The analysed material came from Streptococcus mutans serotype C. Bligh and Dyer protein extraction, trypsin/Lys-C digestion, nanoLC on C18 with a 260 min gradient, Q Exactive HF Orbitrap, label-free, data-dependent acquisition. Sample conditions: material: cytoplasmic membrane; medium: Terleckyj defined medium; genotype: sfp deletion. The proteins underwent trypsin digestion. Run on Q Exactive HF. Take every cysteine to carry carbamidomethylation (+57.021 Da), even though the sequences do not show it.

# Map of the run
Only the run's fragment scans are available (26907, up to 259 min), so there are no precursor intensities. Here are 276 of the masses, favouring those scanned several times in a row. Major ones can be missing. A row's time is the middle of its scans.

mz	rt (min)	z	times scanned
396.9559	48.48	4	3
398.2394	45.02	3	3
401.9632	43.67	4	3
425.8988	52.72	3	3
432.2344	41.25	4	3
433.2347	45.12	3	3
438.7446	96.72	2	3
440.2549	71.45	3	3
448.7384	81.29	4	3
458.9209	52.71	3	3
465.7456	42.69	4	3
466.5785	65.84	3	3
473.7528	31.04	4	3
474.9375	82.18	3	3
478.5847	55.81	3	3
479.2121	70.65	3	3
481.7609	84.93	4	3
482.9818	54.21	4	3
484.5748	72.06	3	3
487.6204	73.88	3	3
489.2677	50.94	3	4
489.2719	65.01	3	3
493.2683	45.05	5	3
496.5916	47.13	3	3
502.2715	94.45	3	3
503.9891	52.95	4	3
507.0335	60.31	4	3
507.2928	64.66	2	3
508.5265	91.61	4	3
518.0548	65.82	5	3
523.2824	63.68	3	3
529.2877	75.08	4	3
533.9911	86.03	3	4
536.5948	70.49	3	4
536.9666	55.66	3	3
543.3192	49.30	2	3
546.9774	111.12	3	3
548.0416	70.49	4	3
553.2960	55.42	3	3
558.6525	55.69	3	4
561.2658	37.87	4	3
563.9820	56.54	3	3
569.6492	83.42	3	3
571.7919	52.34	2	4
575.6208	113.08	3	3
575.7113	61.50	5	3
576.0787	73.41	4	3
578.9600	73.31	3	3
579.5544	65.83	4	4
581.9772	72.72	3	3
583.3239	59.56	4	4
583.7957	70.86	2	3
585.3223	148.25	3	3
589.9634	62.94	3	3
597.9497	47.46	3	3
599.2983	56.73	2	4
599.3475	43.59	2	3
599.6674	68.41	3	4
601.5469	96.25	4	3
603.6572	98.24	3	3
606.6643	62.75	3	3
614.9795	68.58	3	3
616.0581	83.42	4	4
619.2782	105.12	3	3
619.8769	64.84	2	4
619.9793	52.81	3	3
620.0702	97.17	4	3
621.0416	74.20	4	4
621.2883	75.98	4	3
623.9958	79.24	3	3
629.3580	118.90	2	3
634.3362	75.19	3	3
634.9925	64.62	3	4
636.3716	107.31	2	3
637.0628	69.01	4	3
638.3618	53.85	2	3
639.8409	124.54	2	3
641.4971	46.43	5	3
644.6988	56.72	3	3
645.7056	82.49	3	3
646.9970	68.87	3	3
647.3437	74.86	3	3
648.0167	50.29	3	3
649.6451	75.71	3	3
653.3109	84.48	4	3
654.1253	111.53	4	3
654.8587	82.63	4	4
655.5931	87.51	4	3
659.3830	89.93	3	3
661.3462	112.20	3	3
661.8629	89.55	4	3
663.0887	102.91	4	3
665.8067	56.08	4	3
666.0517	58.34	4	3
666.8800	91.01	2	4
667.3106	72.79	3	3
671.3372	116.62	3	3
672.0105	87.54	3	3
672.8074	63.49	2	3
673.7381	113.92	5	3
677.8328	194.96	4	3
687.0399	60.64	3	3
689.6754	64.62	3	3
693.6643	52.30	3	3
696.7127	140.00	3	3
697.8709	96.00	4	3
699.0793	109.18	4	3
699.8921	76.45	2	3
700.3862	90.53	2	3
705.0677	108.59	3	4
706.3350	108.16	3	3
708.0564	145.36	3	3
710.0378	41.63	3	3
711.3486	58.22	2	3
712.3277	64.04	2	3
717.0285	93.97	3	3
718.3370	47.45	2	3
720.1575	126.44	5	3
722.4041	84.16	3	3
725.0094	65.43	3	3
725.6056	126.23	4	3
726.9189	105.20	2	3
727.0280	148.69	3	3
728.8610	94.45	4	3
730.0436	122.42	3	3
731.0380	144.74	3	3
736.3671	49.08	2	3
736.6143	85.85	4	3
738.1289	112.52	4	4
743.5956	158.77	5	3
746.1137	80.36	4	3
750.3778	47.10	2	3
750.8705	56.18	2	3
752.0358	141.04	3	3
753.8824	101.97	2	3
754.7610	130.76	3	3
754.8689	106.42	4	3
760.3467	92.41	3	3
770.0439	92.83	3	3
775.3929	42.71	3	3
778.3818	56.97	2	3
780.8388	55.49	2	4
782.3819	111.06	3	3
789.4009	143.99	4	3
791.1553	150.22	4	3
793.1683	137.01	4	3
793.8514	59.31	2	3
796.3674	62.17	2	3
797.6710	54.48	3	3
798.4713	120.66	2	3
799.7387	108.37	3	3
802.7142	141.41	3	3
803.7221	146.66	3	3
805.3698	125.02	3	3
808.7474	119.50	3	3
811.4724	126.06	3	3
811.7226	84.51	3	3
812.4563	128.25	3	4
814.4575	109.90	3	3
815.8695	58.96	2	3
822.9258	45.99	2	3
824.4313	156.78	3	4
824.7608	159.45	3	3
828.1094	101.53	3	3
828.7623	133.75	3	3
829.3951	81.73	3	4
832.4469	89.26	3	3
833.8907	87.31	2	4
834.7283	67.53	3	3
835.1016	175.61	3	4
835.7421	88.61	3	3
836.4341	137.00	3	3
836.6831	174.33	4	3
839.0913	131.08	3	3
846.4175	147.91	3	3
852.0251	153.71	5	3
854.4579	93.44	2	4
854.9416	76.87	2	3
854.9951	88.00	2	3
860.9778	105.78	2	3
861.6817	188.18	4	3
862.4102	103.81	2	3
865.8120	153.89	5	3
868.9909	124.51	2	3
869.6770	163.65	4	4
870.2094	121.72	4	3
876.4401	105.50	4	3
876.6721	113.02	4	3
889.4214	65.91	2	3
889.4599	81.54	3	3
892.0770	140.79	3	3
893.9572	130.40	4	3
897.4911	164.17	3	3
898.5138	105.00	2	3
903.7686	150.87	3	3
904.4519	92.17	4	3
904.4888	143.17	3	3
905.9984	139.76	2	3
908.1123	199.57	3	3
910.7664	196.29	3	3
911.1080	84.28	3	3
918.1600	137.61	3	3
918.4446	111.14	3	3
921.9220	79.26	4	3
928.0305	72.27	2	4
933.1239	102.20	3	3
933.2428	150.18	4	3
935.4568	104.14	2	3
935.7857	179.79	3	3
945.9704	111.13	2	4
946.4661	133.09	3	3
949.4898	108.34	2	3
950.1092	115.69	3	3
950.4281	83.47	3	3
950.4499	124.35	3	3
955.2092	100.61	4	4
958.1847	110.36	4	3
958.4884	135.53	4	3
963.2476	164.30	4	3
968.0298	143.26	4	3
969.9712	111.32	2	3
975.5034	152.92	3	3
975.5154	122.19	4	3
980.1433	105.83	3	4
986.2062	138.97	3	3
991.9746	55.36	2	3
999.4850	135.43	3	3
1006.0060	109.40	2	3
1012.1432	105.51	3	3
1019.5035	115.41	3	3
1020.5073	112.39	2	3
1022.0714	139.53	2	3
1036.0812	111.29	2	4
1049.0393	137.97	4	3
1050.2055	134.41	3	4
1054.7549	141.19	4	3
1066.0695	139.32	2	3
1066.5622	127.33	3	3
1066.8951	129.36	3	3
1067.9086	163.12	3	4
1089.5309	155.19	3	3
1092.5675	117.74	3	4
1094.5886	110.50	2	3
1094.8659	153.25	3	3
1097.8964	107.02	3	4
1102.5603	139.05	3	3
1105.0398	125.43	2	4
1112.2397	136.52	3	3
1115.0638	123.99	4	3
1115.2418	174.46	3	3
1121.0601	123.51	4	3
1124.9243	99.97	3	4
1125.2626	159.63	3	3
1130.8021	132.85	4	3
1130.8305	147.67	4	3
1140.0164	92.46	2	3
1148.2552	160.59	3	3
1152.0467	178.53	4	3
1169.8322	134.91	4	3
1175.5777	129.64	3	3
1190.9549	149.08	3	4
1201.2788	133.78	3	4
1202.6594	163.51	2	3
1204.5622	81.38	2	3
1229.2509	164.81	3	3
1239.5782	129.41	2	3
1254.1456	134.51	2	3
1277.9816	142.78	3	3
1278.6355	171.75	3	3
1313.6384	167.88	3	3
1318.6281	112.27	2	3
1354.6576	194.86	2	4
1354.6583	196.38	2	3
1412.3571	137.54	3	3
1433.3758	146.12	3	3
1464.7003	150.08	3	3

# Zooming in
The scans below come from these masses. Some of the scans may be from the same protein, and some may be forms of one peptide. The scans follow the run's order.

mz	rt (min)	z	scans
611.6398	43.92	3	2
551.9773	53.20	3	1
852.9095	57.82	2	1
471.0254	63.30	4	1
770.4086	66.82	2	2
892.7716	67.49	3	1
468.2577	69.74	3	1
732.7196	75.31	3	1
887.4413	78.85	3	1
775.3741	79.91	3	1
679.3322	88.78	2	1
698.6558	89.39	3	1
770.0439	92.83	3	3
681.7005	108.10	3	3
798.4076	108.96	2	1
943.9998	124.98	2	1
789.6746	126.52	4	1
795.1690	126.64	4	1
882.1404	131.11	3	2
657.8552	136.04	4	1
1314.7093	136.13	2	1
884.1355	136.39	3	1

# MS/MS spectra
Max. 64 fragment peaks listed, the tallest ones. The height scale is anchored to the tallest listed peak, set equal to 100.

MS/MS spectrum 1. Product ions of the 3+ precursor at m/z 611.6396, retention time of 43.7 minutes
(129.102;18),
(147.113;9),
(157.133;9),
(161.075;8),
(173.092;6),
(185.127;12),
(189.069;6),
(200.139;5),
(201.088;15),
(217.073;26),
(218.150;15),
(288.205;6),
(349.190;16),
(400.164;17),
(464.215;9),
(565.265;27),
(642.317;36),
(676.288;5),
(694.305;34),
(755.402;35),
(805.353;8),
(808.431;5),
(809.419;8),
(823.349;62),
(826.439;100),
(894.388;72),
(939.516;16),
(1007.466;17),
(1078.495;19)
Putative IDs: {"KAQEQGLALAEETDMAK": "near certain"}
Source protein: Malolactic enzyme (IGS65_008360, A0AAX1K1Q5)
Assigned peaks: [(147.113, "y1"), (218.150, "y2"), (349.190, "y3"), (464.215, "y4"), (565.265, "y5"), (694.305, "y6"), (823.349, "y7"), (894.388, "y8"), (1007.466, "y9"), (1078.495, "y10"), (200.139, "b2"), (642.317, "b6"), (755.402, "b7"), (826.439, "b8"), (939.516, "b9"), (129.102, "y1-18"), (676.288, "y6-18"), (808.431, "b8-18"), (809.419, "b8-17"), (157.133, "int. LA-28"), (173.092, "int. AE-28"), (185.127, "int. LA"), (201.088, "int. AE")]

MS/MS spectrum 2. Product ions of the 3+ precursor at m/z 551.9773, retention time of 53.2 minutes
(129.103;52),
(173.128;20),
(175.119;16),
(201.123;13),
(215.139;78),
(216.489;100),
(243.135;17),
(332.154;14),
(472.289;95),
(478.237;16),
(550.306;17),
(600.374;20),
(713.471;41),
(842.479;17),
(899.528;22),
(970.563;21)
Putative IDs: {"LEQALEAADIKPSIR": "near certain"}
Source protein: Ribosomal RNA small subunit methyltransferase A (rsmA, A0AAX1K165)
Assigned peaks: [(175.119, "y1"), (472.289, "y4"), (600.374, "y5"), (713.471, "y6"), (899.528, "y8"), (970.563, "y9"), (550.306, "y10(2+)"), (243.135, "b2"), (215.139, "a2"), (173.128, "int. SI-28"), (201.123, "int. SI")]

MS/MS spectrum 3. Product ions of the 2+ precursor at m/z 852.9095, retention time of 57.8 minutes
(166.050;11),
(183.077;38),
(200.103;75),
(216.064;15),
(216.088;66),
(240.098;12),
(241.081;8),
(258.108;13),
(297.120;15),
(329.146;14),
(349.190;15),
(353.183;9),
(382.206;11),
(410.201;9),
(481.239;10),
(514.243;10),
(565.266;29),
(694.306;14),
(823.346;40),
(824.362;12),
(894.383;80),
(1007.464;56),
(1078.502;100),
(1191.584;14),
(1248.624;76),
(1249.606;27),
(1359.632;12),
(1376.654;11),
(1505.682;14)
Compared with scan 1, this peptide measures about 128.09 Da lighter. The peaks in common include that scan's y3, y5, y6, y7, y8, y9 and y10.
Putative IDs: {"AQEQGLALAEETDMAK": "near certain"}
Source protein: Malolactic enzyme (IGS65_008360, A0AAX1K1Q5)
Assigned peaks: [(349.190, "y3"), (565.266, "y5"), (694.306, "y6"), (823.346, "y7"), (894.383, "y8"), (1007.464, "y9"), (1078.502, "y10"), (1191.584, "y11"), (1248.624, "y12"), (1376.654, "y13"), (200.103, "b2"), (329.146, "b3"), (1359.632, "y13-17"), (183.077, "b2-17"), (240.098, "int. QE-18"), (258.108, "int. QE")]

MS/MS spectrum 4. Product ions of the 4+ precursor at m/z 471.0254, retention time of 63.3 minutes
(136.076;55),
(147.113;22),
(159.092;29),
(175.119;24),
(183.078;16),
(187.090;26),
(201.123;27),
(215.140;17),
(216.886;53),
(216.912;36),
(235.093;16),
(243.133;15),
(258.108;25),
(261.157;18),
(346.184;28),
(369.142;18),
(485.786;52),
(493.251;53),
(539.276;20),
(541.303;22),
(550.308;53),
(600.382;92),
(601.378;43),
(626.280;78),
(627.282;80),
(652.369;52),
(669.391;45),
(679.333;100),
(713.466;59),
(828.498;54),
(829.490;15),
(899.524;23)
Compared with scan 2, this peptide measures about 227.16 Da heavier. The peaks in common include scan 2's y1, y5, y6, y8 and y10(2+).
Putative IDs: {"VKLEQALEAADIKPSIR": "near certain"}
Source protein: Ribosomal RNA small subunit methyltransferase A (rsmA, A0AAX1K165)
Assigned peaks: [(175.119, "y1"), (600.382, "y5"), (713.466, "y6"), (828.498, "y7"), (899.524, "y8"), (485.786, "y9(2+)"), (550.308, "y10(2+)"), (669.391, "b6"), (541.303, "y10-18(2+)"), (652.369, "b6-17"), (258.108, "int. AAD")]

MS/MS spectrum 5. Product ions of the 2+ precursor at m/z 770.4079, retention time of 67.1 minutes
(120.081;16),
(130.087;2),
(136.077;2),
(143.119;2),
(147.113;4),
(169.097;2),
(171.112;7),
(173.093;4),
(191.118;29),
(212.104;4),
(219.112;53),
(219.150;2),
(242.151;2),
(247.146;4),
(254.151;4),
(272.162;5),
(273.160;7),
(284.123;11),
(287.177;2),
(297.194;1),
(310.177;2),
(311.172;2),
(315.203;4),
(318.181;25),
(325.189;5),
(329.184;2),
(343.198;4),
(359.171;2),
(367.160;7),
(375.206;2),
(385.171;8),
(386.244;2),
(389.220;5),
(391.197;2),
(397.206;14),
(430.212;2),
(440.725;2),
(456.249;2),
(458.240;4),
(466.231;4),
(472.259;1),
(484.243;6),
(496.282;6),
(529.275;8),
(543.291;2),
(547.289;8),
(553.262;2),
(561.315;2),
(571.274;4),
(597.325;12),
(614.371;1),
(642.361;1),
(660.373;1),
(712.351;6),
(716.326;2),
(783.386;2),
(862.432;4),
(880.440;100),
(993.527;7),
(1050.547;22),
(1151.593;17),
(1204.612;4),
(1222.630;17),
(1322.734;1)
Putative IDs: {"AFVATGIPADTVSYK": "near certain"}
Source protein: Malolactic enzyme (IGS65_008360, A0AAX1K1Q5)
Assigned peaks: [(147.113, "y1"), (310.177, "y2"), (397.206, "y3"), (496.282, "y4"), (597.325, "y5"), (712.351, "y6"), (783.386, "y7"), (880.440, "y8"), (440.725, "y8(2+)"), (993.527, "y9"), (1050.547, "y10"), (1151.593, "y11"), (1222.630, "y12"), (219.112, "b2"), (318.181, "b3"), (389.220, "b4"), (547.289, "b6"), (660.373, "b7"), (130.087, "y1-17"), (862.432, "y8-18"), (1204.612, "y12-18"), (472.259, "b5-18"), (529.275, "b6-18"), (642.361, "b7-18"), (191.118, "a2"), (143.119, "int. VA-28"), (169.097, "int. PA"), (171.112, "int. VA"), (173.093, "int. AT"), (219.150, "int. FV-28"), (247.146, "int. FV"), (254.151, "int. VAT-18"), (272.162, "int. VAT"), (284.123, "int. PAD"), (329.184, "int. VATG"), (343.198, "int. ATGI"), (385.171, "int. PADT"), (484.243, "int. PADTV"), (571.274, "int. PADTVS"), (120.081, "F immonium"), (136.077, "Y immonium")]

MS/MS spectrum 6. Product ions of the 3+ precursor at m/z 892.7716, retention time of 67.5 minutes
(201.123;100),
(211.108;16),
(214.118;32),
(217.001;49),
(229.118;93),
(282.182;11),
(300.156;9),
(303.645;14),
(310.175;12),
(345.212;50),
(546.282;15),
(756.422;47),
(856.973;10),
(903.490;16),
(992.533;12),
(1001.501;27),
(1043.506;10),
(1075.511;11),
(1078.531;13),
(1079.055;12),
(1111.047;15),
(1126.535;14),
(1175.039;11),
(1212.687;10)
Putative IDs: {"EVVEAM(+15.99)CENTERPVIFPISNPTK": "very likely"}
Source protein: Malolactic enzyme (IGS65_008360, A0AAX1K1Q5)
Assigned peaks: [(345.212, "y3"), (546.282, "y5"), (756.422, "y7"), (903.490, "y8"), (1212.687, "y11"), (856.973, "y15(2+)"), (1001.501, "y17(2+)"), (229.118, "b2"), (211.108, "b2-18"), (310.175, "b3-18"), (201.123, "a2"), (300.156, "int. VEA")]

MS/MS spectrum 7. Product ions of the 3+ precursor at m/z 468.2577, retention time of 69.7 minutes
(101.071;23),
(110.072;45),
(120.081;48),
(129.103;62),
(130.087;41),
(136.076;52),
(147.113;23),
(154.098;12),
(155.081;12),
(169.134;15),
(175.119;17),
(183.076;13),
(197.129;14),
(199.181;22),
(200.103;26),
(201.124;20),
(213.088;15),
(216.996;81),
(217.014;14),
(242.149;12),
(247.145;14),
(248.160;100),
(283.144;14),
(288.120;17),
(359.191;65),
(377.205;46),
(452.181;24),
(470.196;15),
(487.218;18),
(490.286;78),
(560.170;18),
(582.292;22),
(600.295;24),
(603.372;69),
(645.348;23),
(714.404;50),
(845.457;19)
Putative IDs: unknown

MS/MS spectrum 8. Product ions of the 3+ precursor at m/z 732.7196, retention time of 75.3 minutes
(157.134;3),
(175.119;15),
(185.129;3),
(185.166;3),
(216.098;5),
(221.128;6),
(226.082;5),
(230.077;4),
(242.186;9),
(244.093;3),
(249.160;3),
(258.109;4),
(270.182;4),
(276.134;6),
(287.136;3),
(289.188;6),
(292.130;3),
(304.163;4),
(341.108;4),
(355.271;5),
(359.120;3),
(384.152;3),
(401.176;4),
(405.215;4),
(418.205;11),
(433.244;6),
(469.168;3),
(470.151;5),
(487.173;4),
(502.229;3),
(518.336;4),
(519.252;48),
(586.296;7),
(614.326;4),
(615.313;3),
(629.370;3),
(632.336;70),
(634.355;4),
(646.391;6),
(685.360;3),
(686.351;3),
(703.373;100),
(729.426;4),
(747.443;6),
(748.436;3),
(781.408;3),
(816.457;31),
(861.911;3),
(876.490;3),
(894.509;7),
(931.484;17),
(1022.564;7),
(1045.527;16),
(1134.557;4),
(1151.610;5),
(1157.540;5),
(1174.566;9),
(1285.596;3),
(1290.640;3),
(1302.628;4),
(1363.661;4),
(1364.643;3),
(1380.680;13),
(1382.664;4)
Putative IDs: {"LKLYQTFQENDLALTNER": "very likely"}
Source protein: NAD(P)H-dependent oxidoreductase (IGS65_000725, A0AAX1K3V7)
Assigned peaks: [(175.119, "y1"), (304.163, "y2"), (418.205, "y3"), (519.252, "y4"), (632.336, "y5"), (703.373, "y6"), (816.457, "y7"), (931.484, "y8"), (1045.527, "y9"), (1174.566, "y10"), (1302.628, "y11"), (242.186, "b2"), (355.271, "b3"), (518.336, "b4"), (646.391, "b5"), (747.443, "b6"), (894.509, "b7"), (1022.564, "b8"), (1151.610, "b9"), (1380.680, "b11"), (287.136, "y2-17"), (401.176, "y3-17"), (502.229, "y4-17"), (614.326, "y5-18"), (615.313, "y5-17"), (685.360, "y6-18"), (686.351, "y6-17"), (1157.540, "y10-17"), (1285.596, "y11-17"), (629.370, "b5-17"), (729.426, "b6-18"), (876.490, "b7-18"), (1363.661, "b11-17"), (157.134, "int. LA-28"), (185.129, "int. LA"), (216.098, "int. TN"), (226.082, "int. EN-18"), (230.077, "int. ND"), (244.093, "int. EN"), (258.109, "int. QE"), (276.134, "int. FQ"), (292.130, "int. YQ"), (341.108, "int. END-18"), (359.120, "int. END"), (405.215, "int. LYQ")]

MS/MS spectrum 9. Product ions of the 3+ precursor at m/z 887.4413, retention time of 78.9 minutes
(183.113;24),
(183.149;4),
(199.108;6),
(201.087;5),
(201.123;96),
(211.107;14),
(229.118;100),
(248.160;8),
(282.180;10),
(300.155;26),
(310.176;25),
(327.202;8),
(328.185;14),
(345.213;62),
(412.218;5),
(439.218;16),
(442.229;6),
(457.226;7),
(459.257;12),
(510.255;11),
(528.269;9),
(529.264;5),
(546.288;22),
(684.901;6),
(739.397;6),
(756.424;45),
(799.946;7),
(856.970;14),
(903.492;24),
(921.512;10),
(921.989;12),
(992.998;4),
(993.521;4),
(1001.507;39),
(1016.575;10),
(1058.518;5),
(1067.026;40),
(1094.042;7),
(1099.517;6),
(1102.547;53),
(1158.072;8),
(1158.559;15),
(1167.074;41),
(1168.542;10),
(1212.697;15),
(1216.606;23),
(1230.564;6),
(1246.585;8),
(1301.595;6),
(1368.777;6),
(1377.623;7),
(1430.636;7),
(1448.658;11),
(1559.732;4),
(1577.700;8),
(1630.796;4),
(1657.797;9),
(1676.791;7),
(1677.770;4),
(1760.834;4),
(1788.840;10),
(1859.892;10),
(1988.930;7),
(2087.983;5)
Against scan 6, this peptide measures about 15.99 Da lighter. The peaks in common include that scan's b2, y3, y5, y7, y8, y11, y15(2+) and y17(2+).
Putative IDs: {"EVVEAMCENTERPVIFPISNPTK": "near certain"}
Source protein: Malolactic enzyme (IGS65_008360, A0AAX1K1Q5)
Assigned peaks: [(248.160, "y2"), (345.213, "y3"), (459.257, "y4"), (546.288, "y5"), (756.424, "y7"), (903.492, "y8"), (1016.575, "y9"), (1212.697, "y11"), (684.901, "y12(2+)"), (799.946, "y14(2+)"), (856.970, "y15(2+)"), (1001.507, "y17(2+)"), (1067.026, "y18(2+)"), (1102.547, "y19(2+)"), (1167.074, "y20(2+)"), (1216.606, "y21(2+)"), (229.118, "b2"), (328.185, "b3"), (457.226, "b4"), (528.269, "b5"), (1158.559, "b20(2+)"), (327.202, "y3-18"), (442.229, "y4-17"), (529.264, "y5-17"), (739.397, "y7-17"), (992.998, "y17-17(2+)"), (1058.518, "y18-17(2+)"), (1094.042, "y19-17(2+)"), (1158.072, "y20-18(2+)"), (211.107, "b2-18"), (310.176, "b3-18"), (439.218, "b4-18"), (510.255, "b5-18"), (201.123, "a2"), (199.108, "int. PT"), (201.087, "int. EA"), (300.155, "int. VEA"), (412.218, "int. PISN")]

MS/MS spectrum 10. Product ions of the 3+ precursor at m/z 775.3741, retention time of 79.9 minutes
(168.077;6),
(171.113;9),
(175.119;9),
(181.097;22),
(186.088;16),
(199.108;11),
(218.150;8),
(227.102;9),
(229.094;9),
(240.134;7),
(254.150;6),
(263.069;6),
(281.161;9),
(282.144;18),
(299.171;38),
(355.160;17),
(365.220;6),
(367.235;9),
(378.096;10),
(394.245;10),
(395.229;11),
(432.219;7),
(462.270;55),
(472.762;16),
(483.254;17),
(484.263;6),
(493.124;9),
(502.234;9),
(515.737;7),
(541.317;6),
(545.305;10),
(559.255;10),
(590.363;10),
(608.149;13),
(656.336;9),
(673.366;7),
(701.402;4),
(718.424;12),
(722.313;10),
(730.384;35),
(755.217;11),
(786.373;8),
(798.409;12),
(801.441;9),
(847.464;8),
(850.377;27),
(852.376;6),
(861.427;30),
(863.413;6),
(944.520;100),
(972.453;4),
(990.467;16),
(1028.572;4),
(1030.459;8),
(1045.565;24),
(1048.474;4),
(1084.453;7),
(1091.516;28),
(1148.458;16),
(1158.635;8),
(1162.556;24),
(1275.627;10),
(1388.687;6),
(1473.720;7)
Putative IDs: {"QGLLFDDM(+15.99)DDLTPEQKPFAK": "near certain"}
Source protein: Malolactic enzyme (IGS65_008360, A0AAX1K1Q5)
Assigned peaks: [(218.150, "y2"), (365.220, "y3"), (462.270, "y4"), (590.363, "y5"), (718.424, "y6"), (847.464, "y7"), (944.520, "y8"), (472.762, "y8(2+)"), (1045.565, "y9"), (186.088, "b2"), (299.171, "b3"), (701.402, "y6-17"), (168.077, "b2-18"), (281.161, "b3-18"), (282.144, "b3-17"), (394.245, "b4-18"), (395.229, "b4-17"), (541.317, "b5-18"), (656.336, "b6-18"), (1148.458, "b10-18"), (171.113, "int. GL"), (181.097, "int. TP-18"), (199.108, "int. TP"), (227.102, "int. PE"), (263.069, "int. DM(+15.99)"), (355.160, "int. PEQ"), (378.096, "int. DDM(+15.99)"), (483.254, "int. PEQK"), (493.124, "int. DDM(+15.99)D")]
Probable co-eluting peptide: M(+15.99)PSAVGYQPTLATEMGQLQER/3 at m/z 775.04, with y1 175.119, y3 432.219, b5 502.234, y4 545.305, b6 559.255, y5 673.366, b7 722.313, y6 730.384, b8 850.377, y7 861.427, y8 990.467, b10 1048.474, y9 1091.516, y10 1162.556, y11 1275.627

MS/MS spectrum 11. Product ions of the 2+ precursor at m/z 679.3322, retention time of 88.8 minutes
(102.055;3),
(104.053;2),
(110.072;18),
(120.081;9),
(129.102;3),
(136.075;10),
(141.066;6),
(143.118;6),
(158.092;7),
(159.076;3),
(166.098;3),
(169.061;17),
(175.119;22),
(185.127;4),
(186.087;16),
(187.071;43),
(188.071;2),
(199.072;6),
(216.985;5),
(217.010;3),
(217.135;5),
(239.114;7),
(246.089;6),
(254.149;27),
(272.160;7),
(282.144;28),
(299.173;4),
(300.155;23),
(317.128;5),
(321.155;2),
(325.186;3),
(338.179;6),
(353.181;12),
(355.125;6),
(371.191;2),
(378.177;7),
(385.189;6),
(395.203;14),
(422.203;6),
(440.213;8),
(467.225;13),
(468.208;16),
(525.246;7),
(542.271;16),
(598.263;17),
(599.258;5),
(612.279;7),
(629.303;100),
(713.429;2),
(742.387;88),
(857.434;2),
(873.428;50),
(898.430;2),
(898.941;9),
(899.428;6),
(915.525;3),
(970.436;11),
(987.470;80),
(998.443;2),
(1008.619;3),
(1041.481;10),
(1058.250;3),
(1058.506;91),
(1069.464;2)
Putative IDs: {"EGIANMISFGYR": "near certain"}
Source protein: NAD(P)H-dependent oxidoreductase (IGS65_000725, A0AAX1K3V7)
Assigned peaks: [(175.119, "y1"), (338.179, "y2"), (395.203, "y3"), (542.271, "y4"), (629.303, "y5"), (742.387, "y6"), (873.428, "y7"), (987.470, "y8"), (1058.506, "y9"), (187.071, "b2"), (300.155, "b3"), (371.191, "b4"), (158.092, "y1-17"), (321.155, "y2-17"), (378.177, "y3-17"), (525.246, "y4-17"), (612.279, "y5-17"), (970.436, "y8-17"), (1041.481, "y9-17"), (169.061, "b2-18"), (282.144, "b3-18"), (353.181, "b4-18"), (467.225, "b5-18"), (468.208, "b5-17"), (598.263, "b6-18"), (102.055, "a1"), (159.076, "a2"), (272.160, "a3"), (185.127, "int. IA"), (186.087, "int. AN"), (246.089, "int. NM"), (299.173, "int. IAN"), (317.128, "int. ANM"), (104.053, "M immonium"), (120.081, "F immonium"), (136.075, "Y immonium")]

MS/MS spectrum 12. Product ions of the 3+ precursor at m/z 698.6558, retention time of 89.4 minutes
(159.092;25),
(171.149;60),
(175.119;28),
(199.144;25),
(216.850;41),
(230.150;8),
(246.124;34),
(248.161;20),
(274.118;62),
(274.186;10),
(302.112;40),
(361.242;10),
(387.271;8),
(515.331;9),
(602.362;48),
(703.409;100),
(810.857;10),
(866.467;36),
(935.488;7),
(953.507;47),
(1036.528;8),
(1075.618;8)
Putative IDs: unassigned

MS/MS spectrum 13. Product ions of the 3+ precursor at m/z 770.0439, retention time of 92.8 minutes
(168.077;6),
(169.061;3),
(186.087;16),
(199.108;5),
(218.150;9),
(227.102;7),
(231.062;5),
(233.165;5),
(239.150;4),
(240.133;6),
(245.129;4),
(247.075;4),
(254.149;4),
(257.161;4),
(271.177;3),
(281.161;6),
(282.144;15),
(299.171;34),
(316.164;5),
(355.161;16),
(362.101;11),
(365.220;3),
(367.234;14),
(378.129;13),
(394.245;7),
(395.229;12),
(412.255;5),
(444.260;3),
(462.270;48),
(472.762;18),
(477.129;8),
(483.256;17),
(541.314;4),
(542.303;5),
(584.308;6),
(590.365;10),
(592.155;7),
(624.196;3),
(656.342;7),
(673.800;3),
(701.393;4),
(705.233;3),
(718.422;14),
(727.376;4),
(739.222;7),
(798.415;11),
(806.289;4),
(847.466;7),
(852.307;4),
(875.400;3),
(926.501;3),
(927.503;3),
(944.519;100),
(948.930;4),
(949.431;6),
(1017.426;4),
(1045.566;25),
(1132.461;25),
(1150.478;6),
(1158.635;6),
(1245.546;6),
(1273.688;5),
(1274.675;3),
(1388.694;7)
Against scan 10, the neutral mass is about 15.99 Da lighter. Recurring here: that scan's y3, y4, y5, y6, y7, y8, y8(2+) and y9.
Putative IDs: {"QGLLFDDMDDLTPEQKPFAK": "near certain"}
Source protein: Malolactic enzyme (IGS65_008360, A0AAX1K1Q5)
Assigned peaks: [(218.150, "y2"), (365.220, "y3"), (462.270, "y4"), (590.365, "y5"), (718.422, "y6"), (847.466, "y7"), (944.519, "y8"), (472.762, "y8(2+)"), (1045.566, "y9"), (1273.688, "y11"), (1388.694, "y12"), (875.400, "y15(2+)"), (948.930, "y16(2+)"), (186.087, "b2"), (299.171, "b3"), (412.255, "b4"), (1150.478, "b10"), (444.260, "y4-18"), (701.393, "y6-17"), (926.501, "y8-18"), (168.077, "b2-18"), (169.061, "b2-17"), (281.161, "b3-18"), (282.144, "b3-17"), (394.245, "b4-18"), (395.229, "b4-17"), (541.314, "b5-18"), (656.342, "b6-18"), (1017.426, "b9-18"), (1132.461, "b10-18"), (1245.546, "b11-18"), (271.177, "a3"), (199.108, "int. TP"), (227.102, "int. PE"), (231.062, "int. DD"), (245.129, "int. PF"), (247.075, "int. DM"), (257.161, "int. QK"), (316.164, "int. PFA"), (355.161, "int. PEQ"), (362.101, "int. DDM"), (378.129, "int. FDD"), (477.129, "int. DDMD"), (483.256, "int. PEQK"), (727.376, "int. PEQKPF"), (927.503, "y8-18 iso1"), (949.431, "y16(2+) iso1")]

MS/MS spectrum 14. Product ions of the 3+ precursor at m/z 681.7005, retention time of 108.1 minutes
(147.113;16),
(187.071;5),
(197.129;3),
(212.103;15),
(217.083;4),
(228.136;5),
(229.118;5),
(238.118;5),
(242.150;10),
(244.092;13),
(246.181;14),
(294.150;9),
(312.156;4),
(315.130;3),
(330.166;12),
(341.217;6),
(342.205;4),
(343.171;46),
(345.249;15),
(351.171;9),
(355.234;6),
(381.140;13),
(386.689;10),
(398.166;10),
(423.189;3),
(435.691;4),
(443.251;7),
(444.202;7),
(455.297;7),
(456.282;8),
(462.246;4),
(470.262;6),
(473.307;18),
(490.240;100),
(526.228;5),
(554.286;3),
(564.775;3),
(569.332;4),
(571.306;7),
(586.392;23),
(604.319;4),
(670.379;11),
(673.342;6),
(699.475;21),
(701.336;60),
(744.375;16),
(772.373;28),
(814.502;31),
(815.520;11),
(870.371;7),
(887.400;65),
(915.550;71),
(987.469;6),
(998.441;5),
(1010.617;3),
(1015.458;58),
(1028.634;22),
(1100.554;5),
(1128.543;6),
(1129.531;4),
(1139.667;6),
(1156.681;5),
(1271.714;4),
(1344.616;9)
Putative IDs: {"RADFPNADQLTDLLQVVK": "near certain"}
Source protein: Malolactic enzyme (IGS65_008360, A0AAX1K1Q5)
Assigned peaks: [(147.113, "y1"), (246.181, "y2"), (345.249, "y3"), (473.307, "y4"), (586.392, "y5"), (699.475, "y6"), (814.502, "y7"), (915.550, "y8"), (1028.634, "y9"), (1156.681, "y10"), (1271.714, "y11"), (343.171, "b3"), (490.240, "b4"), (294.150, "b5(2+)"), (701.336, "b6"), (351.171, "b6(2+)"), (772.373, "b7"), (386.689, "b7(2+)"), (887.400, "b8"), (444.202, "b8(2+)"), (1015.458, "b9"), (1128.543, "b10"), (564.775, "b10(2+)"), (1344.616, "b12"), (455.297, "y4-18"), (456.282, "y4-17"), (1010.617, "y9-18"), (1139.667, "y10-17"), (870.371, "b8-17"), (435.691, "b8-17(2+)"), (462.246, "a4"), (673.342, "a6"), (744.375, "a7"), (987.469, "a9"), (1100.554, "a10"), (187.071, "int. AD"), (212.103, "int. PN"), (217.083, "int. TD"), (228.136, "int. QV"), (229.118, "int. DL"), (242.150, "int. QL"), (244.092, "int. DQ"), (312.156, "int. LTD-18"), (315.130, "int. ADQ"), (330.166, "int. LTD"), (341.217, "int. LQV"), (355.234, "int. LLQ"), (398.166, "int. PNAD"), (443.251, "int. LTDL"), (470.262, "int. DLLQ"), (526.228, "int. PNADQ")]

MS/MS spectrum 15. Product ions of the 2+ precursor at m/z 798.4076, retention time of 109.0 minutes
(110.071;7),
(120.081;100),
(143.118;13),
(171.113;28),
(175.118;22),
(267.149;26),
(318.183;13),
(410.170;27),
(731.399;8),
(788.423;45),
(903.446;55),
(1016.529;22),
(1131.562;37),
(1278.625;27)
Putative IDs: {"AVFFDIDGTLLNDR": "near certain"}
Source protein: Cof-type HAD-IIB family hydrolase (IGS65_009300, A0AAX1K2T0)
Assigned peaks: [(175.118, "y1"), (731.399, "y6"), (788.423, "y7"), (903.446, "y8"), (1016.529, "y9"), (1131.562, "y10"), (1278.625, "y11"), (171.113, "b2"), (318.183, "b3"), (143.118, "a2"), (410.170, "int. FFD"), (120.081, "F immonium")]

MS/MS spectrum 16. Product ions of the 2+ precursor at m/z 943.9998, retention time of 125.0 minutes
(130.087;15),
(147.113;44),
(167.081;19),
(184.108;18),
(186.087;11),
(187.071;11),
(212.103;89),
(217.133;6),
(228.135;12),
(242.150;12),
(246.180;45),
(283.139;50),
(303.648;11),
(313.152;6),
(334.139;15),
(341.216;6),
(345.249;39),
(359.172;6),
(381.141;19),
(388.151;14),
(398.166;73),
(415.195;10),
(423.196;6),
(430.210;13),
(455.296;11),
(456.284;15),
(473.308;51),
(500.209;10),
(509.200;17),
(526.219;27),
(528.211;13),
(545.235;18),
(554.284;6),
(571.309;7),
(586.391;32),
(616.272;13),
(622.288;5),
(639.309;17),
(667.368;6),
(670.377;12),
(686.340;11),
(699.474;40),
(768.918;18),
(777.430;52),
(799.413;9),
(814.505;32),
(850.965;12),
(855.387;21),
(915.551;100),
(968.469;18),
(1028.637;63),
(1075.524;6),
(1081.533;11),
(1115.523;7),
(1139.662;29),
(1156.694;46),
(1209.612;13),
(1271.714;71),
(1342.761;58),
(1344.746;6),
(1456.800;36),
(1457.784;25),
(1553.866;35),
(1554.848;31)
Relative to scan 14, this peptide measures about 156.09 Da lighter. Recurring here: that scan's y4, y5, y6, y7, y8, y9, y10 and y11. Moved by the same mass: that scan's b3 to 187.071 (b2 here), b4 to 334.139 (b3 here), b6 to 545.235 (b5 here), b7 to 616.272 (b6 here).
Putative IDs: {"ADFPNADQLTDLLQVVK": "near certain"}
Source protein: Malolactic enzyme (IGS65_008360, A0AAX1K1Q5)
Assigned peaks: [(147.113, "y1"), (246.180, "y2"), (345.249, "y3"), (473.308, "y4"), (586.391, "y5"), (699.474, "y6"), (814.505, "y7"), (915.551, "y8"), (1028.637, "y9"), (1156.694, "y10"), (1271.714, "y11"), (1342.761, "y12"), (1456.800, "y13"), (777.430, "y14(2+)"), (850.965, "y15(2+)"), (187.071, "b2"), (334.139, "b3"), (545.235, "b5"), (616.272, "b6"), (130.087, "y1-17"), (455.296, "y4-18"), (456.284, "y4-17"), (1139.662, "y10-17"), (768.918, "y14-17(2+)"), (528.211, "b5-17"), (184.108, "int. PN-28"), (186.087, "int. NA"), (212.103, "int. PN"), (228.135, "int. QV"), (242.150, "int. QL"), (283.139, "int. PNA"), (341.216, "int. LQV"), (359.172, "int. FPN"), (398.166, "int. PNAD"), (430.210, "int. FPNA"), (639.309, "int. PNADQL")]

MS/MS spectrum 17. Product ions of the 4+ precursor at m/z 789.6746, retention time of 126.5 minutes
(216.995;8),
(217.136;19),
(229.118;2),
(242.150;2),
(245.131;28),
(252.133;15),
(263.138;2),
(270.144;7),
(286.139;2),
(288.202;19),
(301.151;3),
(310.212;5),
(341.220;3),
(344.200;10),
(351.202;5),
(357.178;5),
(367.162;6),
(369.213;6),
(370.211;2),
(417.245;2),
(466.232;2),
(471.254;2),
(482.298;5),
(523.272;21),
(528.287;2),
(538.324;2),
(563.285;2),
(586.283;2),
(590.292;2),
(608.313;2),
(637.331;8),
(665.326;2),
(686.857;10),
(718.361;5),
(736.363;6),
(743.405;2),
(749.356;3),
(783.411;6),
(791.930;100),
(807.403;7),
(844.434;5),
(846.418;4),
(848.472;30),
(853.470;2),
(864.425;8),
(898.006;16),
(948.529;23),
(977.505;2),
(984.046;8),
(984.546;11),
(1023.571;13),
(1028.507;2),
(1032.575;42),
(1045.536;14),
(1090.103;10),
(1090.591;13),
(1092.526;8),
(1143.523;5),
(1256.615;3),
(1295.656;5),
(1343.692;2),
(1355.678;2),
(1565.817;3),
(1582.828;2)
Putative IDs: {"LMVYTGAAGIDPATVLPLVIDAGTNREELR": "near certain"}
Source protein: Malolactic enzyme (IGS65_008360, A0AAX1K1Q5)
Assigned peaks: [(288.202, "y2"), (417.245, "y3"), (1045.536, "y9"), (523.272, "y9(2+)"), (637.331, "y11(2+)"), (686.857, "y12(2+)"), (743.405, "y13(2+)"), (791.930, "y14(2+)"), (528.287, "y14(3+)"), (848.472, "y15(2+)"), (898.006, "y16(2+)"), (948.529, "y17(2+)"), (984.046, "y18(2+)"), (1032.575, "y19(2+)"), (245.131, "b2"), (344.200, "b3"), (608.313, "b5"), (665.326, "b6"), (736.363, "b7"), (807.403, "b8"), (864.425, "b9"), (977.505, "b10"), (1092.526, "b11"), (1028.507, "y9-17"), (1143.523, "y10-17"), (1256.615, "y11-17"), (1355.678, "y12-17"), (1565.817, "y14-17"), (783.411, "y14-17(2+)"), (1023.571, "y19-18(2+)"), (590.292, "b5-18"), (718.361, "b7-18"), (846.418, "b9-18"), (217.136, "a2"), (229.118, "int. ID"), (242.150, "int. AGI"), (252.133, "int. PAT-18"), (263.138, "int. VY"), (270.144, "int. PAT"), (286.139, "int. GID"), (301.151, "int. TGAA"), (310.212, "int. VLP"), (357.178, "int. AGID"), (369.213, "int. PATV"), (482.298, "int. PATVL"), (538.324, "int. PLVID"), (984.546, "y18(2+) iso1")]

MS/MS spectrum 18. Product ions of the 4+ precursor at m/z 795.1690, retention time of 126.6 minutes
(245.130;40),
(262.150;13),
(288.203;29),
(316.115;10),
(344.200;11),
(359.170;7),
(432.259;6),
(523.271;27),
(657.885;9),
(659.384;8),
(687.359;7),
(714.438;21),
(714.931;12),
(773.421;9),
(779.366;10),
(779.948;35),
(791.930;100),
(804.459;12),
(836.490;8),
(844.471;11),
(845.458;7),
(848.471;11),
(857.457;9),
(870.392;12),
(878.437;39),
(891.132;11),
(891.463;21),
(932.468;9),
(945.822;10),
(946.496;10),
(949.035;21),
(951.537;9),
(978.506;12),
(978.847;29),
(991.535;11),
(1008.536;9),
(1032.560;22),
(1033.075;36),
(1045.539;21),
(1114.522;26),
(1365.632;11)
Putative IDs: {"LMVYTGAAGIDPATVLPLVIDAGTNREELR + a sodium ion in place of a proton (+21.982 Da) (site open)": "toss-up"}
Source protein: Malolactic enzyme (IGS65_008360, A0AAX1K1Q5), if the peptide is right
Assigned peaks: [(288.203, "y2"), (1045.539, "y9"), (523.271, "y9(2+)"), (791.930, "y14(2+)"), (848.471, "y15(2+)"), (1032.560, "y19(2+)"), (857.457, "y25(3+)"), (891.132, "y26(3+)"), (978.506, "y28(3+)"), (245.130, "b2"), (344.200, "b3"), (1114.522, "b11"), (1365.632, "b14-18"), (891.463, "y26(3+) iso1"), (978.847, "y28(3+) iso1")]

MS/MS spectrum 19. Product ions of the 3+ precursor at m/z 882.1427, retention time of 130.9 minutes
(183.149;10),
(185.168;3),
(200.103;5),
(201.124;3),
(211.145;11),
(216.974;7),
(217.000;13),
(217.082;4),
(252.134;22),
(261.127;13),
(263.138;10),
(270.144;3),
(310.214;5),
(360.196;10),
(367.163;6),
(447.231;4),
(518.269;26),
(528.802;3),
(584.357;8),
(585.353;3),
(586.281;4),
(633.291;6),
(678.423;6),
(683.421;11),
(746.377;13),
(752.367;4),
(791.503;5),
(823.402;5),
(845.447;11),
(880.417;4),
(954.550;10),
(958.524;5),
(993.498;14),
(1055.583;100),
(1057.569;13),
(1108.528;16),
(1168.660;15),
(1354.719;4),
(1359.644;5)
Putative IDs: {"LM(+15.99)VYTGAAGIDPATVLPLVIDAGTNR": "near certain"}
Source protein: Malolactic enzyme (IGS65_008360, A0AAX1K1Q5)
Assigned peaks: [(447.231, "y4"), (518.269, "y5"), (633.291, "y6"), (746.377, "y7"), (845.447, "y8"), (958.524, "y9"), (1055.583, "y10"), (1168.660, "y11"), (261.127, "b2"), (360.196, "b3"), (752.367, "b7"), (823.402, "b8"), (880.417, "b9"), (993.498, "b10"), (1108.528, "b11"), (1359.644, "b14-18"), (183.149, "int. LP-28"), (200.103, "int. GAA"), (201.124, "int. TV"), (211.145, "int. LP"), (252.134, "int. PAT-18"), (263.138, "int. VY"), (270.144, "int. PAT"), (310.214, "int. VLP")]

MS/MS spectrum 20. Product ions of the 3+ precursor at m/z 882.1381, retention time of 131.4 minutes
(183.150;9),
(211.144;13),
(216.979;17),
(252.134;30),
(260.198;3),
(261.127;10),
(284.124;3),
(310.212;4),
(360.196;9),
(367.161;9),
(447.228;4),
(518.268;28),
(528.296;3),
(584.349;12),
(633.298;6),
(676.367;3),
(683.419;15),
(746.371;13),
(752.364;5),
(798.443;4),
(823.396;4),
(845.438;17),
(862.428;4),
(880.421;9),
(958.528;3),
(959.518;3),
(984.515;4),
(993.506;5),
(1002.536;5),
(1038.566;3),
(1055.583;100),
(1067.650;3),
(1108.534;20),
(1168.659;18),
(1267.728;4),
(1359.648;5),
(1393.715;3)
Same precursor as scan 19. Recurring here: scan 19's y4, y5, y6, y7, y8, y9, y10 and y11.
Putative IDs: {"LM(+15.99)VYTGAAGIDPATVLPLVIDAGTNR": "near certain"}
Source protein: Malolactic enzyme (IGS65_008360, A0AAX1K1Q5)
Assigned peaks: [(447.228, "y4"), (518.268, "y5"), (633.298, "y6"), (746.371, "y7"), (845.438, "y8"), (958.528, "y9"), (1055.583, "y10"), (528.296, "y10(2+)"), (1168.659, "y11"), (1267.728, "y12"), (261.127, "b2"), (360.196, "b3"), (752.364, "b7"), (823.396, "b8"), (880.421, "b9"), (993.506, "b10"), (1108.534, "b11"), (1038.566, "y10-17"), (1002.536, "y21-17(2+)"), (1359.648, "b14-18"), (183.150, "int. LP-28"), (211.144, "int. LP"), (284.124, "int. DPA"), (310.212, "int. VLP")]

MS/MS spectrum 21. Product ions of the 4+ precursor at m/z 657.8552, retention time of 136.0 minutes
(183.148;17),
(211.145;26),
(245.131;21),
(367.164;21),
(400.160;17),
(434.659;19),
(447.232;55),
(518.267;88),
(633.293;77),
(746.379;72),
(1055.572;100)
Compared with scan 20, the neutral mass is about 16.00 Da lighter. Shared peaks include that scan's y4, y5, y6, y7 and y10. Moved by the same mass: scan 20's b2 to 245.131.
Putative IDs: {"LMVYTGAAGIDPATVLPLVIDAGTNR": "toss-up"}
Source protein: Malolactic enzyme (IGS65_008360, A0AAX1K1Q5), if the peptide is right
Assigned peaks: [(447.232, "y4"), (518.267, "y5"), (633.293, "y6"), (746.379, "y7"), (1055.572, "y10"), (245.131, "b2"), (183.148, "int. LP-28"), (211.145, "int. LP")]

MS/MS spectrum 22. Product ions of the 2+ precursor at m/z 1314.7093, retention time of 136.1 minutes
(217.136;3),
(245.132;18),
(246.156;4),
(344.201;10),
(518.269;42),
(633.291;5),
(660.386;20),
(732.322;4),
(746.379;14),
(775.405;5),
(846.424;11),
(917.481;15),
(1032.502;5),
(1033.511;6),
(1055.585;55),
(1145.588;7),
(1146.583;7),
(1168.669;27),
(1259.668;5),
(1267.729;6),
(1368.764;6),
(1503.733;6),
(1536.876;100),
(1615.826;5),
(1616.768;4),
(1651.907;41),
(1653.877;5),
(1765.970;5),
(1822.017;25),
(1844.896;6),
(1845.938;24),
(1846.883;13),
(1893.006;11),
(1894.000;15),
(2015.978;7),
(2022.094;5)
Against scan 20, this peptide measures about 15.99 Da lighter. Shared peaks include scan 20's y5, y6, y7, y10, y11 and y12. Shifted by that mass: that scan's b2 to 245.132, b3 to 344.201.
Putative IDs: {"LMVYTGAAGIDPATVLPLVIDAGTNR": "very likely"}
Source protein: Malolactic enzyme (IGS65_008360, A0AAX1K1Q5)
Assigned peaks: [(518.269, "y5"), (633.291, "y6"), (746.379, "y7"), (1055.585, "y10"), (1168.669, "y11"), (1267.729, "y12"), (1536.876, "y15"), (1651.907, "y16"), (1822.017, "y18"), (245.132, "b2"), (344.201, "b3"), (846.424, "b9-18"), (1765.970, "b18-18"), (217.136, "a2")]

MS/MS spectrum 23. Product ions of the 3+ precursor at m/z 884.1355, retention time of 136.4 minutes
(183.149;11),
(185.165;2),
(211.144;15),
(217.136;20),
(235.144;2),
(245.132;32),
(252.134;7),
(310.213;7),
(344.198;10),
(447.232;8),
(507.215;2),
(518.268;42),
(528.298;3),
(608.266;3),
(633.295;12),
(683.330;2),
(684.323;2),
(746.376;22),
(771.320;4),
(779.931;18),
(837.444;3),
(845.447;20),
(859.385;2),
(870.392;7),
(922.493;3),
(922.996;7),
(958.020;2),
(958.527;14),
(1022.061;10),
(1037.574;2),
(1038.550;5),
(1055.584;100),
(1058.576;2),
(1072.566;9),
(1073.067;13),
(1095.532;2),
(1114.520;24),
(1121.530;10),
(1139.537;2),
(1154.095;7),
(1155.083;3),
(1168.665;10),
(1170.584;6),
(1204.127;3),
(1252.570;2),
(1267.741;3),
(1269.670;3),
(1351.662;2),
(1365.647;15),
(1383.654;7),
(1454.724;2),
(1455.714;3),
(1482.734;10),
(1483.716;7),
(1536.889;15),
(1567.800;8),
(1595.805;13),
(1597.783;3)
Relative to scan 22, this peptide measures about 21.98 Da heavier. Recurring here: that scan's b3, y5, y6, y7, y10, y11, y12 and y15.
Putative IDs: {"LMVYTGAAGIDPATVLPLVIDAGTNR + a sodium ion in place of a proton (+21.982 Da) (site open)": "very likely"}
Source protein: Malolactic enzyme (IGS65_008360, A0AAX1K1Q5)
Assigned peaks: [(447.232, "y4"), (518.268, "y5"), (633.295, "y6"), (746.376, "y7"), (845.447, "y8"), (958.527, "y9"), (1055.584, "y10"), (528.298, "y10(2+)"), (1168.665, "y11"), (1267.741, "y12"), (1536.889, "y15"), (837.444, "y16(2+)"), (922.493, "y18(2+)"), (958.020, "y19(2+)"), (1022.061, "y21(2+)"), (1072.566, "y22(2+)"), (1154.095, "y23(2+)"), (245.132, "b2"), (344.198, "b3"), (1114.520, "b11"), (1383.654, "b14"), (1482.734, "b15"), (1595.805, "b16"), (1037.574, "y10-18"), (1038.550, "y10-17"), (1365.647, "b14-18"), (217.136, "a2"), (1454.724, "a15"), (183.149, "int. LP-28"), (211.144, "int. LP"), (310.213, "int. VLP"), (922.996, "y18(2+) iso1"), (1073.067, "y22(2+) iso1")]

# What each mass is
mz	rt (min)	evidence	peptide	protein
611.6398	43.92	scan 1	KAQEQGLALAEETDMAK	Malolactic enzyme (A0AAX1K1Q5)
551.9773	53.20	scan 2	LEQALEAADIKPSIR	rsmA
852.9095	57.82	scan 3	AQEQGLALAEETDMAK	Malolactic enzyme (A0AAX1K1Q5)
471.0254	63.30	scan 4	VKLEQALEAADIKPSIR	rsmA
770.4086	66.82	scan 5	AFVATGIPADTVSYK	Malolactic enzyme (A0AAX1K1Q5)
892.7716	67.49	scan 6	EVVEAM(+15.99)CENTERPVIFPISNPTK	Malolactic enzyme (A0AAX1K1Q5)
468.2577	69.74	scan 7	no label	-
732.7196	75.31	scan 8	LKLYQTFQENDLALTNER	NAD(P)H-dependent oxidoreductase (A0AAX1K3V7)
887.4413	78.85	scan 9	EVVEAMCENTERPVIFPISNPTK	Malolactic enzyme (A0AAX1K1Q5)
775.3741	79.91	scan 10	QGLLFDDM(+15.99)DDLTPEQKPFAK	Malolactic enzyme (A0AAX1K1Q5)
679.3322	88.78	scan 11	EGIANMISFGYR	NAD(P)H-dependent oxidoreductase (A0AAX1K3V7)
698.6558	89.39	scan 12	no label	-
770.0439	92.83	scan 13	QGLLFDDMDDLTPEQKPFAK	Malolactic enzyme (A0AAX1K1Q5)
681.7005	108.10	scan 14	RADFPNADQLTDLLQVVK	Malolactic enzyme (A0AAX1K1Q5)
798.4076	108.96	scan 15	AVFFDIDGTLLNDR	Cof-type HAD-IIB family hydrolase (A0AAX1K2T0)
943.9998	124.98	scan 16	ADFPNADQLTDLLQVVK	Malolactic enzyme (A0AAX1K1Q5)
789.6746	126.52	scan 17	LMVYTGAAGIDPATVLPLVIDAGTNREELR	Malolactic enzyme (A0AAX1K1Q5)
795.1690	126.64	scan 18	LMVYTGAAGIDPATVLPLVIDAGTNREELR with a sodium ion in place of a proton (+21.982 Da) (unlocalised) (only a guess)	Malolactic enzyme (A0AAX1K1Q5), if the peptide is right
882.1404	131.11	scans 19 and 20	LM(+15.99)VYTGAAGIDPATVLPLVIDAGTNR	Malolactic enzyme (A0AAX1K1Q5)
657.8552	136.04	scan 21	LMVYTGAAGIDPATVLPLVIDAGTNR (uncertain)	Malolactic enzyme (A0AAX1K1Q5), if the peptide is right
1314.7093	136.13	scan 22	LMVYTGAAGIDPATVLPLVIDAGTNR	Malolactic enzyme (A0AAX1K1Q5)
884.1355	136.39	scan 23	LMVYTGAAGIDPATVLPLVIDAGTNR, carrying a sodium ion in place of a proton (+21.982 Da) at an undetermined site	Malolactic enzyme (A0AAX1K1Q5)

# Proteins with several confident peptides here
- Scans 1, 3, 5, 6, 9, 10, 13, 14, 16, 17, 19, 20, 22 and 23: 9 peptides of Malolactic enzyme (IGS65_008360, A0AAX1K1Q5). These scans cover residues 164-193, 326-345, 347-364, 384-406, 423-437 and 513-529 of its 540 residues. Scans 18 and 21 may belong here too.
- Scans 2 and 4: 2 peptides of Ribosomal RNA small subunit methyltransferase A (rsmA, A0AAX1K165). These scans cover residues 253-269 of its 291 residues.
- Scans 8 and 11: 2 peptides of NAD(P)H-dependent oxidoreductase (IGS65_000725, A0AAX1K3V7). These scans cover residues 118-135 and 189-200 of its 221 residues.